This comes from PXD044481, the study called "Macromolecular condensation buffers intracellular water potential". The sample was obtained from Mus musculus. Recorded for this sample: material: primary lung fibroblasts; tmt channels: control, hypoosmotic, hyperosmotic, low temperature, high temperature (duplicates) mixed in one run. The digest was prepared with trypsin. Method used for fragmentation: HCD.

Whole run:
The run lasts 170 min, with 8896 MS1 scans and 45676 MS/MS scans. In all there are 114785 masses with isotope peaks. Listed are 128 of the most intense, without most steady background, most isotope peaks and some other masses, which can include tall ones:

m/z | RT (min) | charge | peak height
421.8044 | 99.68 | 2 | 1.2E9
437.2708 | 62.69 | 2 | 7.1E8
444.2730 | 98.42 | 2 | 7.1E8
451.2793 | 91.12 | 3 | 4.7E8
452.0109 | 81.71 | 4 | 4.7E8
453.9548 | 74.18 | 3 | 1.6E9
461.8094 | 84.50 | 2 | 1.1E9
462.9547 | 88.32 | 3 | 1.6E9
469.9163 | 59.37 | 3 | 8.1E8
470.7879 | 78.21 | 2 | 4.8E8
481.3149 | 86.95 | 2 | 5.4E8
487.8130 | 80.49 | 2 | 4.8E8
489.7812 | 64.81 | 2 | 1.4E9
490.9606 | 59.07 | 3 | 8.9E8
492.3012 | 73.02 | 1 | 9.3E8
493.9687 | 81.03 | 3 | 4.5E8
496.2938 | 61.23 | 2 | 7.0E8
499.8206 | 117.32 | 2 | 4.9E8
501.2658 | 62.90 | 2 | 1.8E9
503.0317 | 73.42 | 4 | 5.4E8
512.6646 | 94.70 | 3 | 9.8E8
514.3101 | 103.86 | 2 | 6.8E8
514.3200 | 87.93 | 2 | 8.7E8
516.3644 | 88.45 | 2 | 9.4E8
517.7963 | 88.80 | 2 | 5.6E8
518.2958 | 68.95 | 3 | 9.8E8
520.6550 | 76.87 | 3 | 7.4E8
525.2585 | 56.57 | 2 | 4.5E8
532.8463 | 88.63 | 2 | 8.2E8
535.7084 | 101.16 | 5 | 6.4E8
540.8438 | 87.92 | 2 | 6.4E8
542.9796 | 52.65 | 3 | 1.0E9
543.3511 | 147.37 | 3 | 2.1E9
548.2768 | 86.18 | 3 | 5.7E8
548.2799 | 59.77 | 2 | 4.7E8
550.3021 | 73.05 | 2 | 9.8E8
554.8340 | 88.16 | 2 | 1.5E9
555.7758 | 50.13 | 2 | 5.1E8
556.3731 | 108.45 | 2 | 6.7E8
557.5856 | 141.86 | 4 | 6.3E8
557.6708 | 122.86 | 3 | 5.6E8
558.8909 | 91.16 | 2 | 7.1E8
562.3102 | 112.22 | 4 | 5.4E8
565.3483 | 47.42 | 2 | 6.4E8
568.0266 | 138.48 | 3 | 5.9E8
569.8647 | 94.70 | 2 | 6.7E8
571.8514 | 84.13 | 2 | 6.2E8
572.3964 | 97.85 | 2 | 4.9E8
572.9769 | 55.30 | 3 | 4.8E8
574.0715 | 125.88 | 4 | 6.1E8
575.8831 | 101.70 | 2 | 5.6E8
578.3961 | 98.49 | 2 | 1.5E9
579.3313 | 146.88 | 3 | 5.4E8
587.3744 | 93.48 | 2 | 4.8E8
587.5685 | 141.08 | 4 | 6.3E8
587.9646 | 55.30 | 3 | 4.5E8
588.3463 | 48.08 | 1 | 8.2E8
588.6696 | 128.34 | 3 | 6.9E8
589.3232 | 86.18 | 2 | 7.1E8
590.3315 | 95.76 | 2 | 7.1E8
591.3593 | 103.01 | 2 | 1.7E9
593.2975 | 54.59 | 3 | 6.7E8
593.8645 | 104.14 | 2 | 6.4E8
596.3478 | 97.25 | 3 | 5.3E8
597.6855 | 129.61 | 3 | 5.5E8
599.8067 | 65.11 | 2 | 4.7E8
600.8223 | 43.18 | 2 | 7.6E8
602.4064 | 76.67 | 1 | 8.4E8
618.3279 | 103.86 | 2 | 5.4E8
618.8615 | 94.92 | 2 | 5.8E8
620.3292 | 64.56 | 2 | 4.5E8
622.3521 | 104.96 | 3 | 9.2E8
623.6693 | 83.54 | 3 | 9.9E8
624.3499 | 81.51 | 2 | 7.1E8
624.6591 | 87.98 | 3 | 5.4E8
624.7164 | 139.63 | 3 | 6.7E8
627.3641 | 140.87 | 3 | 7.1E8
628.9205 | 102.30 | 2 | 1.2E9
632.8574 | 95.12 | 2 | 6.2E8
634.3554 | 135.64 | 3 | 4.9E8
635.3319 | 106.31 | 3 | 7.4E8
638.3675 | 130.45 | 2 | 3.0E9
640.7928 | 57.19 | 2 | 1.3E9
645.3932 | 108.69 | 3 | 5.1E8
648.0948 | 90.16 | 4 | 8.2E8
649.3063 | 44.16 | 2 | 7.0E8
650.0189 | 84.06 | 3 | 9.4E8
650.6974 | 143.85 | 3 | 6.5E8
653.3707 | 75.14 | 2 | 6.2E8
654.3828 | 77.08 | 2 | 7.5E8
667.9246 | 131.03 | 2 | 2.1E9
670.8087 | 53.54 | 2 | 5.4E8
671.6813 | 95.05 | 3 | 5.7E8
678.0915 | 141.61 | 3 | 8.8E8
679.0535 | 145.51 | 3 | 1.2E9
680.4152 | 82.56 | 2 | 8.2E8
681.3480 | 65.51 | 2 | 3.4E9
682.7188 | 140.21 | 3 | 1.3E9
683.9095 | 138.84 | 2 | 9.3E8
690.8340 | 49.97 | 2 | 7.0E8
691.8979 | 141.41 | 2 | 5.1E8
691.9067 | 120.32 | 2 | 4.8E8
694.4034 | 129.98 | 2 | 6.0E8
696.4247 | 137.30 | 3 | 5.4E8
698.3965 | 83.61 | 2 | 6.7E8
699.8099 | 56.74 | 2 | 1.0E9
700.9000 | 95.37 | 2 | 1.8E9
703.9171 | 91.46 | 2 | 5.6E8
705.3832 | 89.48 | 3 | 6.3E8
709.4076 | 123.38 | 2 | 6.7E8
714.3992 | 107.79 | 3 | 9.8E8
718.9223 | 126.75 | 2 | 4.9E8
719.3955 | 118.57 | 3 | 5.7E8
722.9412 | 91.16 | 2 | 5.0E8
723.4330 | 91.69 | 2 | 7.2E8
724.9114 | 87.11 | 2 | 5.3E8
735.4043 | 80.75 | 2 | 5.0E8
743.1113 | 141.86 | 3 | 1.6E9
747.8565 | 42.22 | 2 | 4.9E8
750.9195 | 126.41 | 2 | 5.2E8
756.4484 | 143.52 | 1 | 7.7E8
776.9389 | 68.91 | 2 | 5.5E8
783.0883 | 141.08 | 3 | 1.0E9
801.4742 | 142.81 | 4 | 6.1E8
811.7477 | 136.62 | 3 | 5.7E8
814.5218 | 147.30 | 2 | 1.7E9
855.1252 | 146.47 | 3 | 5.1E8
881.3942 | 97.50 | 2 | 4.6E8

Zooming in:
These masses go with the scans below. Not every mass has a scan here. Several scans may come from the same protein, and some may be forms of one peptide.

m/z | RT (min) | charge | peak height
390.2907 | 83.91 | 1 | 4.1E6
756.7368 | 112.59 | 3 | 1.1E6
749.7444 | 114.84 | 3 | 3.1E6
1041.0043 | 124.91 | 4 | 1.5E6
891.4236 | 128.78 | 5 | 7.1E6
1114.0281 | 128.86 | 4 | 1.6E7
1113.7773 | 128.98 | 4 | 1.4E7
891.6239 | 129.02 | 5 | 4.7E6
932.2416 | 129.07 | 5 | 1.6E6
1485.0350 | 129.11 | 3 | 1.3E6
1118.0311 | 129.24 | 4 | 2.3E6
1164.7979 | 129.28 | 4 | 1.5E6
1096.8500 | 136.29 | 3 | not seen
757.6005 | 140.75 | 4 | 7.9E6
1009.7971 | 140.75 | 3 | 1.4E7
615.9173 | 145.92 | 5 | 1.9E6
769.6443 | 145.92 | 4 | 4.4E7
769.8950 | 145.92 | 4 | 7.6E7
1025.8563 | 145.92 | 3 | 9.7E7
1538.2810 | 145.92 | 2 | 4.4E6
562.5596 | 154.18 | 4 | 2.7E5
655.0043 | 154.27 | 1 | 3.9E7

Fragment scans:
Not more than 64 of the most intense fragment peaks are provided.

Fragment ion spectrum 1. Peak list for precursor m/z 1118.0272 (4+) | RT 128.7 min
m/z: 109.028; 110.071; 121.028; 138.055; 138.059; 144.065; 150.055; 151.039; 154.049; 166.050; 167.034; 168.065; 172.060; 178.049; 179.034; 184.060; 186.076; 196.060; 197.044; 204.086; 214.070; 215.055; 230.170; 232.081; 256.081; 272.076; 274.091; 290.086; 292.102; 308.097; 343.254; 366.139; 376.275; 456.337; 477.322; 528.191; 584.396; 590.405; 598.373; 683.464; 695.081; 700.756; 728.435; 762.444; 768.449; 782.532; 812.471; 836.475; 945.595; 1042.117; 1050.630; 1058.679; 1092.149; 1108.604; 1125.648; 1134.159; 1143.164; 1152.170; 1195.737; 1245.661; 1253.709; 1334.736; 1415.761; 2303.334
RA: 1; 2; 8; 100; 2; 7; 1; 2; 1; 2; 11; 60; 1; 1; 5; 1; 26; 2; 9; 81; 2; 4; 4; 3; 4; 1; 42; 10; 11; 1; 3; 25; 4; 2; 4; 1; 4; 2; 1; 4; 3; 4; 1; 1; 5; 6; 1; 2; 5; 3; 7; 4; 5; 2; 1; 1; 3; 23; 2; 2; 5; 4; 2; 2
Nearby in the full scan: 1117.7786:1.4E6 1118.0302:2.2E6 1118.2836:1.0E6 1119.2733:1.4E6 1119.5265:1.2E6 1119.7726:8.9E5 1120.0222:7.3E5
Identified fragments: 376.275: y1 +K[TMT6plex], 477.322: y2 +T, 590.405: y3 +I, 343.254: b1 +[TMT6plex]-L, 456.337: b2 +L, 584.396: b3 +Q, 683.464: b4 +V, 782.532: b5 +V, 945.595: b6 +Y, 1058.679: b7 +L, 1195.737: b8 +H, 598.373: b8^2, 812.471: b12^2, 138.055: oxonium HexNAc fragment, 144.065: oxonium HexNAc fragment, 168.065: oxonium HexNAc-2H2O, 186.076: oxonium HexNAc-H2O, 204.086: oxonium HexNAc, 274.091: oxonium NeuAc-H2O, 292.102: oxonium NeuAc, 366.139: oxonium HexHexNAc, 528.191: oxonium Hex2HexNAc, 700.756: Y0^3, 768.449: Y1^3, 1050.630: Y0^2, 1152.170: Y1^2, 1253.709: Y2^2, 1334.736: Y3^2, 1415.761: Y4^2, 2303.334: Y1, 110.071: Imm-H, 230.170: cleaved tag
Candidate sequences:
* [TMT6plex]-LLQVVYLHSNNITK[TMT6plex], glycosylated (about 2368 Da of glycan, composition uncertain), taking the precursor as the M+1 isotope peak (prob. 90%)

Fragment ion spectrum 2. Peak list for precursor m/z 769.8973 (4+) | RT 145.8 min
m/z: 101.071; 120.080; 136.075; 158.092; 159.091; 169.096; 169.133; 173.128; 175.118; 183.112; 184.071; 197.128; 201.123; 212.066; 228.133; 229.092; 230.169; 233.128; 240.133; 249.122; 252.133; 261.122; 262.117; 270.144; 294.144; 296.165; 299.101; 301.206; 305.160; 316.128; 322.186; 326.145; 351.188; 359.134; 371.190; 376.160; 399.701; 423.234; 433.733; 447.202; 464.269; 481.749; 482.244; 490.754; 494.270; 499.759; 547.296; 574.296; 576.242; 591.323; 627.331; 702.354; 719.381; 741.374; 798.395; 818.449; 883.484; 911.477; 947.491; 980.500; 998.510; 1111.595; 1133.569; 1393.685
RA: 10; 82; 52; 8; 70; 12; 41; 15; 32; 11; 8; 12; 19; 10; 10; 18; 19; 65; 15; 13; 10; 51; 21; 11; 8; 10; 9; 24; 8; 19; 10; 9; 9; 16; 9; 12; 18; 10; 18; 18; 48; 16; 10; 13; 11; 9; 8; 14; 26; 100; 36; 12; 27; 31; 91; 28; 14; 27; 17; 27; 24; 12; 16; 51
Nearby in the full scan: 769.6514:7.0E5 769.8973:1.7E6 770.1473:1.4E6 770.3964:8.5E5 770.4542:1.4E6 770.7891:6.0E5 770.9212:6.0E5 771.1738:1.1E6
Identified fragments: 175.118: y1 +R, 322.186: y2 +F, 423.234: y3 +T, 494.270: y4 +A, 591.323: y5 +P, 296.165: y5^2, 719.381: y6 +Q, 818.449: y7 +V, 947.491: y8 +E, 1133.569: y9 +W, 1393.685: y11 +PY, 301.206: b1 +[TMT6plex]-A, 464.269: b2 +Y, 627.331: b3 +Y, 741.374: b4 +N, 798.395: b5 +G, 911.477: b6 +I, 998.510: b7 +S, 1111.595: b8 +L, 158.092: y1-NH3, 305.160: y2-NH3, 574.296: y5-NH3, 702.354: y6-NH3, 351.188: y6-H2O^2, 980.500: b7-H2O, 883.484: a6, 169.096: internal PA, 169.133: internal PV-CO, 173.128: internal IS-CO, 183.112: internal IS-H2O, 197.128: internal PV, 201.123: internal IS, 228.133: internal VQ, 229.092: internal NN, 233.128: internal PY-CO, 249.122: internal TF, 252.133: internal PAT-H2O, 261.122: internal PY, 262.117: internal FN, 270.144: internal PAT, 316.128: internal WE, 326.145: internal NNP, 376.160: internal FNN, 447.202: internal PYW, 576.242: internal PYWE, 101.071: Imm-Q, 120.080: Imm-F, 136.075: Imm-Y, 159.091: Imm-W, 230.169: cleaved tag
Candidate sequences:
* [TMT6plex]-AYYNGISLFNNPVPYWEVQPATFR via the M+1 peak (prob. 95%)

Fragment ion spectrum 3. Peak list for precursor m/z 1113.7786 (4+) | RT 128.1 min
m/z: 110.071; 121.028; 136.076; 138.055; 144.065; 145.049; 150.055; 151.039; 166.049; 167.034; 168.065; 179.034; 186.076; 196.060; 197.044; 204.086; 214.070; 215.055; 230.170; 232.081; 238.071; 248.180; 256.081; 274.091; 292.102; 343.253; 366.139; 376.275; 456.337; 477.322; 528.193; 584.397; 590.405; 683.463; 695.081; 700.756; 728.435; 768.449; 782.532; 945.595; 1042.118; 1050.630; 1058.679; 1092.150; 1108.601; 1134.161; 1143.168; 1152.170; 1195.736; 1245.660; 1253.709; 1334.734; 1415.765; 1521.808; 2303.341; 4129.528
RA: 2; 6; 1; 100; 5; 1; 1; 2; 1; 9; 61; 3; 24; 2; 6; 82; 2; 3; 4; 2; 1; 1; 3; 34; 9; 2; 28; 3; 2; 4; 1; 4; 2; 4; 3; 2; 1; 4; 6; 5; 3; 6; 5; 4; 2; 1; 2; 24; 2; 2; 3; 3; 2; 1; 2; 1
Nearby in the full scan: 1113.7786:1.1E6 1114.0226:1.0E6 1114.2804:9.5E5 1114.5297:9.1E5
Identified fragments: 376.275: y1 +K[TMT6plex], 477.322: y2 +T, 590.405: y3 +I, 343.253: b1 +[TMT6plex]-L, 456.337: b2 +L, 584.397: b3 +Q, 683.463: b4 +V, 782.532: b5 +V, 945.595: b6 +Y, 1058.679: b7 +L, 1195.736: b8 +H, 138.055: oxonium HexNAc fragment, 144.065: oxonium HexNAc fragment, 168.065: oxonium HexNAc-2H2O, 186.076: oxonium HexNAc-H2O, 204.086: oxonium HexNAc, 274.091: oxonium NeuAc-H2O, 292.102: oxonium NeuAc, 366.139: oxonium HexHexNAc, 528.193: oxonium Hex2HexNAc, 700.756: Y0^3, 768.449: Y1^3, 1050.630: Y0^2, 1152.170: Y1^2, 1253.709: Y2^2, 1334.734: Y3^2, 1415.765: Y4^2, 2303.341: Y1, 110.071: Imm-H, 136.076: Imm-Y, 230.170: cleaved tag
Candidate sequences:
* [TMT6plex]-LLQVVYLHSNNITK[TMT6plex], glycosylated (about 2352 Da of glycan, composition uncertain) (prob. 90%)

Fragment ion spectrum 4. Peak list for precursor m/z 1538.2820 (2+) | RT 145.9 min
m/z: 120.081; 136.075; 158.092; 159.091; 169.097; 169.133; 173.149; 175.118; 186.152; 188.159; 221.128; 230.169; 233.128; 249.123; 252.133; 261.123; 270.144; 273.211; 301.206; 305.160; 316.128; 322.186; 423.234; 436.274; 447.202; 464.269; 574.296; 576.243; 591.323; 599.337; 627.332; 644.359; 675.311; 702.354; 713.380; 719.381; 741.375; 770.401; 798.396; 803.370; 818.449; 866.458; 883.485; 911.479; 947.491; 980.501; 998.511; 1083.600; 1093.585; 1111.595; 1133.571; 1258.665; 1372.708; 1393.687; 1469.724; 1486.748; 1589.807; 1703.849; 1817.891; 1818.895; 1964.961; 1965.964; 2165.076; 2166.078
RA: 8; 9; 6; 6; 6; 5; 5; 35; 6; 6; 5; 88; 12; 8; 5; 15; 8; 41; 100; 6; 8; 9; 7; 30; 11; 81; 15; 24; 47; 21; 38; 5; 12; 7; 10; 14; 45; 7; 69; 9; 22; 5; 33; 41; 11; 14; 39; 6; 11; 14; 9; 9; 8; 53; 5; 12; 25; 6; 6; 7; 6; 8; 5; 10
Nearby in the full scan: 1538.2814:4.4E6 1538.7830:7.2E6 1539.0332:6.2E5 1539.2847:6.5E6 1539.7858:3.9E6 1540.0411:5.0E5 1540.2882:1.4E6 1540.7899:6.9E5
Identified fragments: 175.118: y1 +R, 322.186: y2 +F, 423.234: y3 +T, 591.323: y5 +PA, 719.381: y6 +Q, 818.449: y7 +V, 947.491: y8 +E, 1133.571: y9 +W, 1393.687: y11 +PY, 1589.807: y13 +PV, 1703.849: y14 +N, 1817.891: y15 +N, 1964.961: y16 +F, 2165.076: y18 +SL, 301.206: b1 +[TMT6plex]-A, 464.269: b2 +Y, 627.332: b3 +Y, 741.375: b4 +N, 798.396: b5 +G, 911.479: b6 +I, 998.511: b7 +S, 1111.595: b8 +L, 1258.665: b9 +F, 1372.708: b10 +N, 1486.748: b11 +N, 158.092: y1-NH3, 305.160: y2-NH3, 574.296: y5-NH3, 702.354: y6-NH3, 980.501: b7-H2O, 1093.585: b8-H2O, 1469.724: b11-NH3, 273.211: a1, 436.274: a2, 599.337: a3, 713.380: a4, 770.401: a5, 883.485: a6, 1083.600: a8, 169.097: internal PA, 221.128: internal TF-CO, 233.128: internal PY-CO, 249.123: internal TF, 252.133: internal PAT-H2O, 261.123: internal PY, 270.144: internal PAT, 316.128: internal WE, 447.202: internal PYW, 576.243: internal PYWE, 675.311: internal PYWEV, 803.370: internal PYWEVQ, 120.081: Imm-F, 136.075: Imm-Y, 159.091: Imm-W, 230.169: cleaved tag, 1818.895: y15 iso1, 1965.964: y16 iso1, 2166.078: y18 iso1
Candidate sequences:
* [TMT6plex]-AYYNGISLFNNPVPYWEVQPATFR (prob. 99%)

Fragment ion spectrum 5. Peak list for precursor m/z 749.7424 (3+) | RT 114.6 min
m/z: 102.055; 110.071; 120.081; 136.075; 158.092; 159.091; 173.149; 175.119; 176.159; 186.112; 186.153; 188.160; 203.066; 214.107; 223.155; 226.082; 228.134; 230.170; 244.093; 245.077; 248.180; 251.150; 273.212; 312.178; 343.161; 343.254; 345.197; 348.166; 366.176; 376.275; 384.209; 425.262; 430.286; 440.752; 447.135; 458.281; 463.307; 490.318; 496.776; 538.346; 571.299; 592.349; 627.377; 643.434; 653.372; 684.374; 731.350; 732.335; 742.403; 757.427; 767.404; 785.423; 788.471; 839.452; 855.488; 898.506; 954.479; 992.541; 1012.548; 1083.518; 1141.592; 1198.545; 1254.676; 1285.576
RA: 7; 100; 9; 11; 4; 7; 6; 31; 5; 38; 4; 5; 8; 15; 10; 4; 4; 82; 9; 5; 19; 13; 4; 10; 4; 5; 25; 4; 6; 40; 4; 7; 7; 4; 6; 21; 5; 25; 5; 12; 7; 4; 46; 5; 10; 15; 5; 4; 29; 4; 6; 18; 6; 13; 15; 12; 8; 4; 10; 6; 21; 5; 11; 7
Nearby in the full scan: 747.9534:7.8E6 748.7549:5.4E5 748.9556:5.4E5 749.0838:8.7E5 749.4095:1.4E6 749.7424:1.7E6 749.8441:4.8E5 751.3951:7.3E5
Identified fragments: 376.275: y1 +K[TMT6plex], 490.318: y2 +N, 627.377: y3 +H, 742.403: y4 +D, 855.488: y5 +L, 992.541: y6 +H, 496.776: y6^2, 345.197: b1 +[TMT6plex]-D, 458.281: b2 +L, 684.374: b4 +PE, 785.423: b5 +T, 898.506: b6 +L, 1012.548: b7 +N, 1141.592: b8 +E, 1254.676: b9 +L, 430.286: a2, 757.427: a5, 223.155: internal LH-CO, 226.082: internal NE-H2O, 228.134: internal LN, 244.093: internal NE, 251.150: internal LH, 366.176: internal HLD, 102.055: Imm-E, 110.071: Imm-H, 230.170: cleaved tag
Candidate sequences:
* [TMT6plex]-DLPETLNELHLDHNK[TMT6plex] via the M+1 peak (prob. 90%)

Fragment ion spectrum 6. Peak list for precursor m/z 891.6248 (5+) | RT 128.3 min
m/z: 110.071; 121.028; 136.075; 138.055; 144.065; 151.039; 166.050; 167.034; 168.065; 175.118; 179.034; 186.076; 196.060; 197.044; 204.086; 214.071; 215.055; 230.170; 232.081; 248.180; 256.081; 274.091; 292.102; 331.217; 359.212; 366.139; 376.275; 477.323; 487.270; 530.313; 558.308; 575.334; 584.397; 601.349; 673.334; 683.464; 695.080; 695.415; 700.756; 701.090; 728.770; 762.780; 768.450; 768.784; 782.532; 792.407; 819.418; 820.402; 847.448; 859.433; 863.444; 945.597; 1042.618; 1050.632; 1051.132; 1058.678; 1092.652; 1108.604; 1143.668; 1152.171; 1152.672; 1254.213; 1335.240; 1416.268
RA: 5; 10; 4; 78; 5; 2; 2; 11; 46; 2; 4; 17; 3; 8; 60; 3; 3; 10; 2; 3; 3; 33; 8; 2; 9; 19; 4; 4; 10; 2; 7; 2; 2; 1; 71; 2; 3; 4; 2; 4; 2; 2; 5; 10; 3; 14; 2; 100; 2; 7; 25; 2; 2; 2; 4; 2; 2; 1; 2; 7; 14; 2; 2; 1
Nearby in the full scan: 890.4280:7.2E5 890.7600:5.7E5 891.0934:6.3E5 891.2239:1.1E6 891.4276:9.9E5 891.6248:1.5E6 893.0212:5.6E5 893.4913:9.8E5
Identified fragments: 376.275: y1 +K[TMT6plex], 477.323: y2 +T, 584.397: b3 +[TMT6plex]-LLQ, 683.464: b4 +V, 782.532: b5 +V, 945.597: b6 +Y, 1058.678: b7 +L, 138.055: oxonium HexNAc fragment, 144.065: oxonium HexNAc fragment, 168.065: oxonium HexNAc-2H2O, 186.076: oxonium HexNAc-H2O, 204.086: oxonium HexNAc, 366.139: oxonium HexHexNAc, 700.756: Y0^3, 768.450: Y1^3, 1050.632: Y0^2, 1152.171: Y1^2, 110.071: Imm-H, 136.075: Imm-Y, 230.170: cleaved tag, 701.090: Y0^3 iso1, 768.784: Y1^3 iso1, 1051.132: Y0^2 iso1, 1152.672: Y1^2 iso1
Candidate sequences:
* [TMT6plex]-LLQVVYLHSNNITK[TMT6plex] carrying about 2353 Da of N-glycan of unsettled composition, taking the precursor as the M+1 isotope peak (prob. 90%)

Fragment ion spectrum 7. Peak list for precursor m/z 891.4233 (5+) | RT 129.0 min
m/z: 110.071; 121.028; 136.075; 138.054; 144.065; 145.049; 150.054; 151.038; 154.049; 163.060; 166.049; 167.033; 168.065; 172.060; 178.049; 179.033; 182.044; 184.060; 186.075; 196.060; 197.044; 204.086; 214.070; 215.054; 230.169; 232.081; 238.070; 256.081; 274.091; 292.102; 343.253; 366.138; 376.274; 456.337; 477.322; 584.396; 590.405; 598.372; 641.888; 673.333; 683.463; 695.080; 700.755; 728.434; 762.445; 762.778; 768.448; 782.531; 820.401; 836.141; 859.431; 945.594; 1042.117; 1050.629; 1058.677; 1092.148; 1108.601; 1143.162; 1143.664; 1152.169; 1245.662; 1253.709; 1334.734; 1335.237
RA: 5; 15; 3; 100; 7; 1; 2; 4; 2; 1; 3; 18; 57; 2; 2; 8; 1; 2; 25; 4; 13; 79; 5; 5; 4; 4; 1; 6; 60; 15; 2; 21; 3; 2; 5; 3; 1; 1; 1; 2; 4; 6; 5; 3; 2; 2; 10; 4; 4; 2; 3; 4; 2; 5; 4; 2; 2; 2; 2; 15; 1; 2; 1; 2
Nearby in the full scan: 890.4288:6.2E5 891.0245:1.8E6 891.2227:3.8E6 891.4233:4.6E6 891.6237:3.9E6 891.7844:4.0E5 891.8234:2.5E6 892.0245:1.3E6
Identified fragments: 376.274: y1 +K[TMT6plex], 477.322: y2 +T, 590.405: y3 +I, 343.253: b1 +[TMT6plex]-L, 456.337: b2 +L, 584.396: b3 +Q, 683.463: b4 +V, 782.531: b5 +V, 945.594: b6 +Y, 1058.677: b7 +L, 598.372: b8^2 +H, 641.888: b9^2 +S, 138.054: oxonium HexNAc fragment, 144.065: oxonium HexNAc fragment, 168.065: oxonium HexNAc-2H2O, 186.075: oxonium HexNAc-H2O, 204.086: oxonium HexNAc, 366.138: oxonium HexHexNAc, 700.755: Y0^3, 768.448: Y1^3, 836.141: Y2^3, 1050.629: Y0^2, 1152.169: Y1^2, 1253.709: Y2^2, 1334.734: Y3^2, 110.071: Imm-H, 136.075: Imm-Y, 230.169: cleaved tag, 1335.237: Y3^2 iso1
Candidate sequences:
* [TMT6plex]-LLQVVYLHSNNITK[TMT6plex] with an N-glycan of about 2353 Da, composition not settled (prob. 90%)

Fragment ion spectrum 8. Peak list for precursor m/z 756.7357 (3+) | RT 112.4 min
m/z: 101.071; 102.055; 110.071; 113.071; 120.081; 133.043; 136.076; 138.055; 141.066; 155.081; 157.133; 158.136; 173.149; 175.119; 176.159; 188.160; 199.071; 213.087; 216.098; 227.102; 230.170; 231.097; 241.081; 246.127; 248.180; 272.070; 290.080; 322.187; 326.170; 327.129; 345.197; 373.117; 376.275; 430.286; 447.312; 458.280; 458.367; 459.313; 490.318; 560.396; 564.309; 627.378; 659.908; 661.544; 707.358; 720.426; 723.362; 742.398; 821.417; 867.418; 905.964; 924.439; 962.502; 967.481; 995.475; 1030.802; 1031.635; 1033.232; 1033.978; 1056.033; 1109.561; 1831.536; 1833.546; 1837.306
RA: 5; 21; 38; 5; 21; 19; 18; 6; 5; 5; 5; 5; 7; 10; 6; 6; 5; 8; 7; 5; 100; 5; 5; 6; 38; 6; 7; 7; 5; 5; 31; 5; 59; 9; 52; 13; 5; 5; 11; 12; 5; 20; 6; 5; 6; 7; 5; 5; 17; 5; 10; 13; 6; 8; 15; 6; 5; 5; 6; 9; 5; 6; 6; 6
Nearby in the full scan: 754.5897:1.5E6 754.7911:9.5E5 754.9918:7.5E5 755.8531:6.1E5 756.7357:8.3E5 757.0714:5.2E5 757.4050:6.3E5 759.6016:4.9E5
Identified fragments: 376.275: y1 +K[TMT6plex], 490.318: y2 +N, 627.378: y3 +H, 742.398: y4 +D, 905.964: y13^2, 962.502: y14^2 +L, 345.197: b1 +[TMT6plex]-D, 458.280: b2 +L, 707.358: b10^2, 821.417: b12^2 +LD, 430.286: a2, 102.055: Imm-E, 110.071: Imm-H, 230.170: cleaved tag
Candidate sequences:
* [TMT6plex]-DLPETLNELHLDHNK[TMT6plex] with a sodium ion in place of a proton (+21.982 Da) (unlocalised) (prob. 90%)

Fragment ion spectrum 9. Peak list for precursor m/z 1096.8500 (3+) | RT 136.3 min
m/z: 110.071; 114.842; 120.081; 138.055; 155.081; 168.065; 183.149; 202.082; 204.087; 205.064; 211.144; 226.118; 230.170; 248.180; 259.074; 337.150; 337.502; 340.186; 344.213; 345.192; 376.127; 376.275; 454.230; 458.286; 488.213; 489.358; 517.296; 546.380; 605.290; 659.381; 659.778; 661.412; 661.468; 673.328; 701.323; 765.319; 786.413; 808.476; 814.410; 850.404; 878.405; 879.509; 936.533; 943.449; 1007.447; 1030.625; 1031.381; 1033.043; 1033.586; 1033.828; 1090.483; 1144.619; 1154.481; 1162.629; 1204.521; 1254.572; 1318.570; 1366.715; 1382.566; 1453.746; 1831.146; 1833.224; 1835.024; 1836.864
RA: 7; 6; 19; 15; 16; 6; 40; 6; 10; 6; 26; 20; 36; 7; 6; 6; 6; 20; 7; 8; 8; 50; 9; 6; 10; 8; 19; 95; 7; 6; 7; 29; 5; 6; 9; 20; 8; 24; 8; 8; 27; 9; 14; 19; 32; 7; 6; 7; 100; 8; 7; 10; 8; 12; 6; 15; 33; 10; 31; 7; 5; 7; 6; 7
Identified fragments: 376.275: y1 +K[TMT6plex], 489.358: y2 +L, 546.380: y3 +G, 661.412: y4 +D, 808.476: y5 +F, 879.509: y6 +A, 936.533: y7 +G, 1033.586: y8 +P, 517.296: y8^2, 1162.629: y9 +E, 1366.715: y11 +GF, 1453.746: y12 +S, 344.213: b1 +[TMT6plex]-N, 605.290: b3 +M[Oxidation]N, 765.319: b4 +C[Carbamidomethyl], 878.405: b5 +I, 1007.447: b6 +E, 1154.481: b7 +M[Oxidation], 1382.566: b10 +GGN, 1144.619: y9-H2O, 701.323: b4-CH4SO, 814.410: b5-CH4SO, 943.449: b6-CH4SO, 1090.483: b7-CH4SO, 1204.521: b9-CH4SO, 1318.570: b10-CH4SO, 850.404: a5, 155.081: internal PG, 183.149: internal PL-CO, 202.082: internal NS, 205.064: internal M[Oxidation]G, 211.144: internal PL, 226.118: internal PGA, 340.186: internal PLE, 376.127: internal M[Oxidation]GGN, 454.230: internal NPLE, 488.213: internal PGAFD, 120.081: Imm-F, 230.170: cleaved tag
Candidate sequences:
* [TMT6plex]-NM[Oxidation]NC[Carbamidomethyl]IEM[Oxidation]GGNPLENSGFEPGAFDGLK[TMT6plex] (prob. 99%)

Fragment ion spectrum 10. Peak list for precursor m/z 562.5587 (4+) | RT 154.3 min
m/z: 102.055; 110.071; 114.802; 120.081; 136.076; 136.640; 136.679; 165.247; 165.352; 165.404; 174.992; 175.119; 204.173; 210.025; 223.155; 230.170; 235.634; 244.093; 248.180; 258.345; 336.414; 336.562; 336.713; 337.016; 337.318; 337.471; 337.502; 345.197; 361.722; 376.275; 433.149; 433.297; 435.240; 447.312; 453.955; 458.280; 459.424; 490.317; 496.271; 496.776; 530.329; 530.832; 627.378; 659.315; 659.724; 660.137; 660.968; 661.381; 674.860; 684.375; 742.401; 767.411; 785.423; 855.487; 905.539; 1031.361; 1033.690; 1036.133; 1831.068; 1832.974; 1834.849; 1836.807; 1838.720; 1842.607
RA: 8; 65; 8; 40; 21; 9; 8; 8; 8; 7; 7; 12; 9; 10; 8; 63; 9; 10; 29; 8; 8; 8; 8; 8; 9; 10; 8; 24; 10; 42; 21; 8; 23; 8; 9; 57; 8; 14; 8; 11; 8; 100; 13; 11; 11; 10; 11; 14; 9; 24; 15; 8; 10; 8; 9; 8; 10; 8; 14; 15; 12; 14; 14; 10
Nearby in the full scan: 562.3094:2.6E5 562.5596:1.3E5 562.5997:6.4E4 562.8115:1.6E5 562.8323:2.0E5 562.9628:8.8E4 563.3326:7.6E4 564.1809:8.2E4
Identified fragments: 376.275: y1 +K[TMT6plex], 490.317: y2 +N, 627.378: y3 +H, 742.401: y4 +D, 855.487: y5 +L, 496.776: y6^2 +H, 674.860: y9^2 +NEL, 345.197: b1 +[TMT6plex]-D, 458.280: b2 +L, 684.375: b4 +PE, 785.423: b5 +T, 767.411: b5-H2O, 102.055: Imm-E, 110.071: Imm-H, 230.170: cleaved tag
Candidate sequences:
* [TMT6plex]-DLPETLNELHLDHNK[TMT6plex] via the M+1 peak (prob. 70%)
* [TMT6plex]-DLPETLDELHLDHNK[TMT6plex] (prob. 20%)
More than one peptide fits the precursor and some of the fragments.

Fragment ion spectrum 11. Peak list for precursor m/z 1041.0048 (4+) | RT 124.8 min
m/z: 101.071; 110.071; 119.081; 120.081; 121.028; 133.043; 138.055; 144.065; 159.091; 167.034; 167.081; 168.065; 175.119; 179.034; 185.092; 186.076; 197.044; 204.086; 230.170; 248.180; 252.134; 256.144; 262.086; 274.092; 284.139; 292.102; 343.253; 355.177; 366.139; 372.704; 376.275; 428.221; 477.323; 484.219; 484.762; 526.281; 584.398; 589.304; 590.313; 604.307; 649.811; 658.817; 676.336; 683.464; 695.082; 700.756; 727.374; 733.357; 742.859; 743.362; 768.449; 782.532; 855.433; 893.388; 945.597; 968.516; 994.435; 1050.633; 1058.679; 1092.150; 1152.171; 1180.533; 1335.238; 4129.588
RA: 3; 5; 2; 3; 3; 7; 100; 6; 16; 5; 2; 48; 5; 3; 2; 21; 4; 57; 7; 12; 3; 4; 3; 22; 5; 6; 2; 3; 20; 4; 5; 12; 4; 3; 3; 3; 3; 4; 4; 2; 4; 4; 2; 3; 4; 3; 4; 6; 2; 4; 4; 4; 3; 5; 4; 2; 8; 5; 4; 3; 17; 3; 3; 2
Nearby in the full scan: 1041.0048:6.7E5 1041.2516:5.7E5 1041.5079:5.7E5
Identified fragments: 376.275: y1 +K[TMT6plex], 477.323: y2 +T, 343.253: b1 +[TMT6plex]-L, 584.398: b3 +LQ, 683.464: b4 +V, 782.532: b5 +V, 945.597: b6 +Y, 1058.679: b7 +L, 138.055: oxonium HexNAc fragment, 144.065: oxonium HexNAc fragment, 168.065: oxonium HexNAc-2H2O, 186.076: oxonium HexNAc-H2O, 204.086: oxonium HexNAc, 366.139: oxonium HexHexNAc, 700.756: Y0^3, 768.449: Y1^3, 1050.633: Y0^2, 1152.171: Y1^2, 101.071: Imm-Q, 110.071: Imm-H, 230.170: cleaved tag
Candidate sequences:
* [TMT6plex]-LLQVVYLHSNNITK[TMT6plex], glycosylated (about 2061 Da of glycan, composition uncertain) (prob. 90%)

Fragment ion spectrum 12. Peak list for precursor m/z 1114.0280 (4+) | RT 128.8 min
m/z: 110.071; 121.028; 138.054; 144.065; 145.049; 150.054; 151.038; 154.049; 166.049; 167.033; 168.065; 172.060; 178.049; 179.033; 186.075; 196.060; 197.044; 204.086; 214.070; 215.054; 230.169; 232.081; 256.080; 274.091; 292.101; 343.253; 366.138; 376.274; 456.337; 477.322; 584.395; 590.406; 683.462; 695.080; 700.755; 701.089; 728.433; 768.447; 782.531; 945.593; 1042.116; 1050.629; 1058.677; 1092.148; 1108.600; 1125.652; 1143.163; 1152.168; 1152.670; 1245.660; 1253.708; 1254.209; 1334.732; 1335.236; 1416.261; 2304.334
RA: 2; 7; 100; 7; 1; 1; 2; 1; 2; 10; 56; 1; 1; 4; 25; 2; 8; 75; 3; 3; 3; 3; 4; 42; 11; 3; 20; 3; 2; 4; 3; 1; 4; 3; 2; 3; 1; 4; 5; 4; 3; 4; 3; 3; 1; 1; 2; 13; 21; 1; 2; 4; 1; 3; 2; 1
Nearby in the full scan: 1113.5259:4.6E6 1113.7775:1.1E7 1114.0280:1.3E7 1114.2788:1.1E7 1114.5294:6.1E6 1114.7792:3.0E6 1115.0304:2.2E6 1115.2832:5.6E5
Identified fragments: 376.274: y1 +K[TMT6plex], 477.322: y2 +T, 590.406: y3 +I, 343.253: b1 +[TMT6plex]-L, 456.337: b2 +L, 584.395: b3 +Q, 683.462: b4 +V, 782.531: b5 +V, 945.593: b6 +Y, 1058.677: b7 +L, 138.054: oxonium HexNAc fragment, 144.065: oxonium HexNAc fragment, 168.065: oxonium HexNAc-2H2O, 186.075: oxonium HexNAc-H2O, 204.086: oxonium HexNAc, 366.138: oxonium HexHexNAc, 700.755: Y0^3, 768.447: Y1^3, 1050.629: Y0^2, 1152.168: Y1^2, 1253.708: Y2^2, 1334.732: Y3^2, 110.071: Imm-H, 230.169: cleaved tag, 701.089: Y0^3 iso1, 1152.670: Y1^2 iso1, 1254.209: Y2^2 iso1, 1335.236: Y3^2 iso1
Candidate sequences:
* [TMT6plex]-LLQVVYLHSNNITK[TMT6plex] with an N-glycan of about 2353 Da, composition not settled (prob. 90%)

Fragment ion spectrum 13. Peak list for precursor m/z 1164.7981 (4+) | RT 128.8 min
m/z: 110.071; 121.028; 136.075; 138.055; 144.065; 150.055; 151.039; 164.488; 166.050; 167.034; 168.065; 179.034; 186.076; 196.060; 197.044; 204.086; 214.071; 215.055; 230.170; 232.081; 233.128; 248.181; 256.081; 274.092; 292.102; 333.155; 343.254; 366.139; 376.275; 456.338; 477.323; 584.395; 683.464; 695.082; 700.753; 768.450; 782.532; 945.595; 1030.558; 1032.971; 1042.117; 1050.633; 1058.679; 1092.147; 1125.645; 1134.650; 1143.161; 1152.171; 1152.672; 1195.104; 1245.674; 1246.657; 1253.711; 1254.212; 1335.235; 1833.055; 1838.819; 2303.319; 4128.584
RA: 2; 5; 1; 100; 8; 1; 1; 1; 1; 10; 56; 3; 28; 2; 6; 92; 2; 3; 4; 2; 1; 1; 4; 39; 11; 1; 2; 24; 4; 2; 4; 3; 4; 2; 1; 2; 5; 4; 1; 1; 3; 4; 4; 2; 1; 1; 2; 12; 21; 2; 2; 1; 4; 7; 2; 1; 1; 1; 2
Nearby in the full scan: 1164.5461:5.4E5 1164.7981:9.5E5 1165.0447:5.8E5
Identified fragments: 376.275: y1 +K[TMT6plex], 477.323: y2 +T, 343.254: b1 +[TMT6plex]-L, 456.338: b2 +L, 584.395: b3 +Q, 683.464: b4 +V, 782.532: b5 +V, 945.595: b6 +Y, 1058.679: b7 +L, 138.055: oxonium HexNAc fragment, 144.065: oxonium HexNAc fragment, 168.065: oxonium HexNAc-2H2O, 186.076: oxonium HexNAc-H2O, 204.086: oxonium HexNAc, 366.139: oxonium HexHexNAc, 700.753: Y0^3, 768.450: Y1^3, 1050.633: Y0^2, 1152.171: Y1^2, 1253.711: Y2^2, 2303.319: Y1, 110.071: Imm-H, 136.075: Imm-Y, 230.170: cleaved tag, 1152.672: Y1^2 iso1, 1254.212: Y2^2 iso1
Candidate sequences:
* [TMT6plex]-LLQVVYLHSNNITK[TMT6plex] with an N-glycan of about 2556 Da, composition not settled (prob. 90%)

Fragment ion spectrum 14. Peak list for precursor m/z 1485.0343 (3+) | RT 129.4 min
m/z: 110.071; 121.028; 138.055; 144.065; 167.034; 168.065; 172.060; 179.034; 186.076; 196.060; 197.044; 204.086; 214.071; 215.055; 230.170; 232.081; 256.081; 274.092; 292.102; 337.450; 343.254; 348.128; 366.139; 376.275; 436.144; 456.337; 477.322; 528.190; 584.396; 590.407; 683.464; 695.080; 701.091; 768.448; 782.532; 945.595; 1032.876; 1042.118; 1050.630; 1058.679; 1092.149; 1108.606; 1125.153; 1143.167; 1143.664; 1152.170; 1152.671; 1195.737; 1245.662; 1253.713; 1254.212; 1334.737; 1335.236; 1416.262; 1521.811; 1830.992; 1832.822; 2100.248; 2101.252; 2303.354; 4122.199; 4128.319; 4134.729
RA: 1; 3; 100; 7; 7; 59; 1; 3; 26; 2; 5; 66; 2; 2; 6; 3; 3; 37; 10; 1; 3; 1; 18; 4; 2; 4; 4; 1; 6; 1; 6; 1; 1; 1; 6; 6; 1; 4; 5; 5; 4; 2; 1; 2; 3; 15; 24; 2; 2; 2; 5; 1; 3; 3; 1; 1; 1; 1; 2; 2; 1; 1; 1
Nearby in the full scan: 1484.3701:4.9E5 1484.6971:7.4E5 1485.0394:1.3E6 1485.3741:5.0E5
Identified fragments: 376.275: y1 +K[TMT6plex], 477.322: y2 +T, 590.407: y3 +I, 343.254: b1 +[TMT6plex]-L, 456.337: b2 +L, 584.396: b3 +Q, 683.464: b4 +V, 782.532: b5 +V, 945.595: b6 +Y, 1058.679: b7 +L, 1195.737: b8 +H, 138.055: oxonium HexNAc fragment, 144.065: oxonium HexNAc fragment, 168.065: oxonium HexNAc-2H2O, 186.076: oxonium HexNAc-H2O, 204.086: oxonium HexNAc, 366.139: oxonium HexHexNAc, 528.190: oxonium Hex2HexNAc, 768.448: Y1^3, 1050.630: Y0^2, 1152.170: Y1^2, 1253.713: Y2^2, 1334.737: Y3^2, 2100.248: Y0, 110.071: Imm-H, 230.170: cleaved tag, 1152.671: Y1^2 iso1, 1254.212: Y2^2 iso1, 1335.236: Y3^2 iso1, 2101.252: Y0 iso1
Candidate sequences:
* [TMT6plex]-LLQVVYLHSNNITK[TMT6plex] plus an N-glycan near 2353 Da; its composition is open (prob. 90%)

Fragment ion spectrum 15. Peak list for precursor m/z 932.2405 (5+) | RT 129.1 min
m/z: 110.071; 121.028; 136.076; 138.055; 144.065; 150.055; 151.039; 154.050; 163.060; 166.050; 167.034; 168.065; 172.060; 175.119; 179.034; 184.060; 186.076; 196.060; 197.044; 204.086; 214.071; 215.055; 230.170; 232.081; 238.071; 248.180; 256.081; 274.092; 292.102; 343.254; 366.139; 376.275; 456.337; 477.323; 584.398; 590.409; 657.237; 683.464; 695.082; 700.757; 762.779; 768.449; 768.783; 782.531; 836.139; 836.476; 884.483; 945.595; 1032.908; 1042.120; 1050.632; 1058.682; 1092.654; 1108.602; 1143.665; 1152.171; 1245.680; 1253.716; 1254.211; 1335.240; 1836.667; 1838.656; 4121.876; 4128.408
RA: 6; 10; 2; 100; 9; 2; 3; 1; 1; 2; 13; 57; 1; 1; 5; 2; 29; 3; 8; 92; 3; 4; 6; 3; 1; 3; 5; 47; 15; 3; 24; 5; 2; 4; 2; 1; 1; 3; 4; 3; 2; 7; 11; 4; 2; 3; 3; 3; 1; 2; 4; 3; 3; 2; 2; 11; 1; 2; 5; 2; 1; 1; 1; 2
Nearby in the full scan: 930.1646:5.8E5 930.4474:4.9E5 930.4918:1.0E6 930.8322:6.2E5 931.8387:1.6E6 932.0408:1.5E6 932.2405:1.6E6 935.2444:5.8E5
Identified fragments: 376.275: y1 +K[TMT6plex], 477.323: y2 +T, 590.409: y3 +I, 343.254: b1 +[TMT6plex]-L, 456.337: b2 +L, 584.398: b3 +Q, 683.464: b4 +V, 782.531: b5 +V, 945.595: b6 +Y, 1058.682: b7 +L, 138.055: oxonium HexNAc fragment, 144.065: oxonium HexNAc fragment, 168.065: oxonium HexNAc-2H2O, 186.076: oxonium HexNAc-H2O, 204.086: oxonium HexNAc, 366.139: oxonium HexHexNAc, 700.757: Y0^3, 768.449: Y1^3, 836.139: Y2^3, 1050.632: Y0^2, 1152.171: Y1^2, 1253.716: Y2^2, 110.071: Imm-H, 136.076: Imm-Y, 230.170: cleaved tag, 768.783: Y1^3 iso1, 836.476: Y2^3 iso1, 1254.211: Y2^2 iso1
Candidate sequences:
* [TMT6plex]-LLQVVYLHSNNITK[TMT6plex] carrying about 2556 Da of N-glycan of unsettled composition, taking the precursor as the M+1 isotope peak (prob. 90%)

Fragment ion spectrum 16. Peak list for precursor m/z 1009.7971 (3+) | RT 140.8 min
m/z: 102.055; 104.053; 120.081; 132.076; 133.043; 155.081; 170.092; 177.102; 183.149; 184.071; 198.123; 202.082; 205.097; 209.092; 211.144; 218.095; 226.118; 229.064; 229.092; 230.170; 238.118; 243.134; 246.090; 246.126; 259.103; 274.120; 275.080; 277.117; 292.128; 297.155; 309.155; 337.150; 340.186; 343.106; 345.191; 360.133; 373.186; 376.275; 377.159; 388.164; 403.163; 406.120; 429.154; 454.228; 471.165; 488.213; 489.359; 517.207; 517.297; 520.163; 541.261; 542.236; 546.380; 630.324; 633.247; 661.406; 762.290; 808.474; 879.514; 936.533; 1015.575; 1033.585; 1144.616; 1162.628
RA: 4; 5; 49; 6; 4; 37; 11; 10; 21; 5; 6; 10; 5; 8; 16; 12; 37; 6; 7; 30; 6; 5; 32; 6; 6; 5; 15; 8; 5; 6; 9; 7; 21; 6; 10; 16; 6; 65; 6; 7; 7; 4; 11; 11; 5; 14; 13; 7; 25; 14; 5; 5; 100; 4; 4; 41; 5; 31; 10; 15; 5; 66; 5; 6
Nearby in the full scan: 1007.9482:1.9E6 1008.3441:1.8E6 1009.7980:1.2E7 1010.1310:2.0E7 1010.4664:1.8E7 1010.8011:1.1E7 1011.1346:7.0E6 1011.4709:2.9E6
Compared with scan 9, the neutral mass is about 261.16 Da lighter. The peaks in common include scan 9's y3, y4, y5, y6, y7, y8, y8^2 and y9.
Identified fragments: 376.275: y1 +K[TMT6plex], 489.359: y2 +L, 546.380: y3 +G, 661.406: y4 +D, 808.474: y5 +F, 879.514: y6 +A, 936.533: y7 +G, 1033.585: y8 +P, 517.297: y8^2, 1162.628: y9 +E, 246.090: b2 +NM, 360.133: b3 +N, 520.163: b4 +C[Carbamidomethyl], 633.247: b5 +I, 762.290: b6 +E, 1015.575: y8-H2O, 1144.616: y9-H2O, 229.064: b2-NH3, 343.106: b3-NH3, 218.095: a2, 155.081: internal PG, 177.102: internal GF-CO, 183.149: internal PL-CO, 184.071: internal NS-H2O, 202.082: internal NS, 205.097: internal GF, 211.144: internal PL, 226.118: internal PGA, 229.092: internal GGN, 243.134: internal IE, 246.126: internal C[Carbamidomethyl]I-CO, 259.103: internal NSG, 274.120: internal C[Carbamidomethyl]I, 275.080: internal NC[Carbamidomethyl], 277.117: internal FE, 292.128: internal SGF, 340.186: internal PLE, 373.186: internal PGAF, 388.164: internal NC[Carbamidomethyl]I, 403.163: internal C[Carbamidomethyl]IE, 406.120: internal MNC[Carbamidomethyl], 454.228: internal NPLE, 488.213: internal PGAFD, 517.207: internal NC[Carbamidomethyl]IE, 541.261: internal PLENS, 102.055: Imm-E, 104.053: Imm-M, 120.081: Imm-F, 133.043: Imm-C(cam), 230.170: cleaved tag
Candidate sequences:
* NMNC[Carbamidomethyl]IEMGGNPLENSGFEPGAFDGLK[TMT6plex] (prob. 99%)

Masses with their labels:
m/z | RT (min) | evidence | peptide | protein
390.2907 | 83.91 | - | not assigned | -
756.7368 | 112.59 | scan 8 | [TMT6plex]-DLPETLNELHLDHNK[TMT6plex] and a sodium ion in place of a proton (+21.982 Da), position not fixed by the fragments | Bgn
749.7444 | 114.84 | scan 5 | [TMT6plex]-DLPETLNELHLDHNK[TMT6plex] via the M+1 peak | Bgn
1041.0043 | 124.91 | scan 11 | [TMT6plex]-LLQVVYLHSNNITK[TMT6plex] plus an N-glycan near 2061 Da; its composition is open | Bgn
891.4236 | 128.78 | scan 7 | [TMT6plex]-LLQVVYLHSNNITK[TMT6plex], glycosylated (about 2353 Da of glycan, composition uncertain) | Bgn
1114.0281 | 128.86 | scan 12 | [TMT6plex]-LLQVVYLHSNNITK[TMT6plex] plus an N-glycan near 2353 Da; its composition is open | Bgn
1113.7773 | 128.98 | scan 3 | [TMT6plex]-LLQVVYLHSNNITK[TMT6plex] with an N-glycan of about 2352 Da, composition not settled | Bgn
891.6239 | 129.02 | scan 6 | [TMT6plex]-LLQVVYLHSNNITK[TMT6plex] carrying about 2353 Da of N-glycan of unsettled composition, taking the precursor as the M+1 isotope peak | Bgn
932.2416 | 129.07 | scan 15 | [TMT6plex]-LLQVVYLHSNNITK[TMT6plex] plus an N-glycan near 2556 Da; its composition is open, taking the precursor as the M+1 isotope peak | Bgn
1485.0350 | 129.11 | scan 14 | [TMT6plex]-LLQVVYLHSNNITK[TMT6plex] with an N-glycan of about 2353 Da, composition not settled | Bgn
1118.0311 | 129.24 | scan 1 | [TMT6plex]-LLQVVYLHSNNITK[TMT6plex] carrying about 2368 Da of N-glycan of unsettled composition, taking the precursor as the M+1 isotope peak | Bgn
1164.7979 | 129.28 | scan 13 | [TMT6plex]-LLQVVYLHSNNITK[TMT6plex] plus an N-glycan near 2556 Da; its composition is open | Bgn
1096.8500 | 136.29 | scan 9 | [TMT6plex]-NM[Oxidation]NC[Carbamidomethyl]IEM[Oxidation]GGNPLENSGFEPGAFDGLK[TMT6plex] | Bgn
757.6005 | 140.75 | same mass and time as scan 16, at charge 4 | NMNC[Carbamidomethyl]IEMGGNPLENSGFEPGAFDGLK[TMT6plex] | Bgn
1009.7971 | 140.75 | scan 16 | NMNC[Carbamidomethyl]IEMGGNPLENSGFEPGAFDGLK[TMT6plex] | Bgn
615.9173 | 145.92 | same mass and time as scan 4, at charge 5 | [TMT6plex]-AYYNGISLFNNPVPYWEVQPATFR | Bgn
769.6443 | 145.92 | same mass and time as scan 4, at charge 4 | [TMT6plex]-AYYNGISLFNNPVPYWEVQPATFR | Bgn
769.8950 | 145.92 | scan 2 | [TMT6plex]-AYYNGISLFNNPVPYWEVQPATFR via the M+1 peak | Bgn
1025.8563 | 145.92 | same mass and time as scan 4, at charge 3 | [TMT6plex]-AYYNGISLFNNPVPYWEVQPATFR | Bgn
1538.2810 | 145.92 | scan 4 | [TMT6plex]-AYYNGISLFNNPVPYWEVQPATFR | Bgn
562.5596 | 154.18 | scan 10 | [TMT6plex]-DLPETLNELHLDHNK[TMT6plex] via the M+1 peak (uncertain) | Bgn, if the peptide is right
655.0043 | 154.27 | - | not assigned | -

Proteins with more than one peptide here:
- Scans 1, 2, 3, 4, 5, 6, 7, 8, 9, 11, 12, 13, 14, 15 and 16: 4 peptides of Biglycan (Bgn, P28653). These scans cover residues 185-210, 227-241, 302-315 and 331-354 of its 369 residues. Scan 10 may belong here too.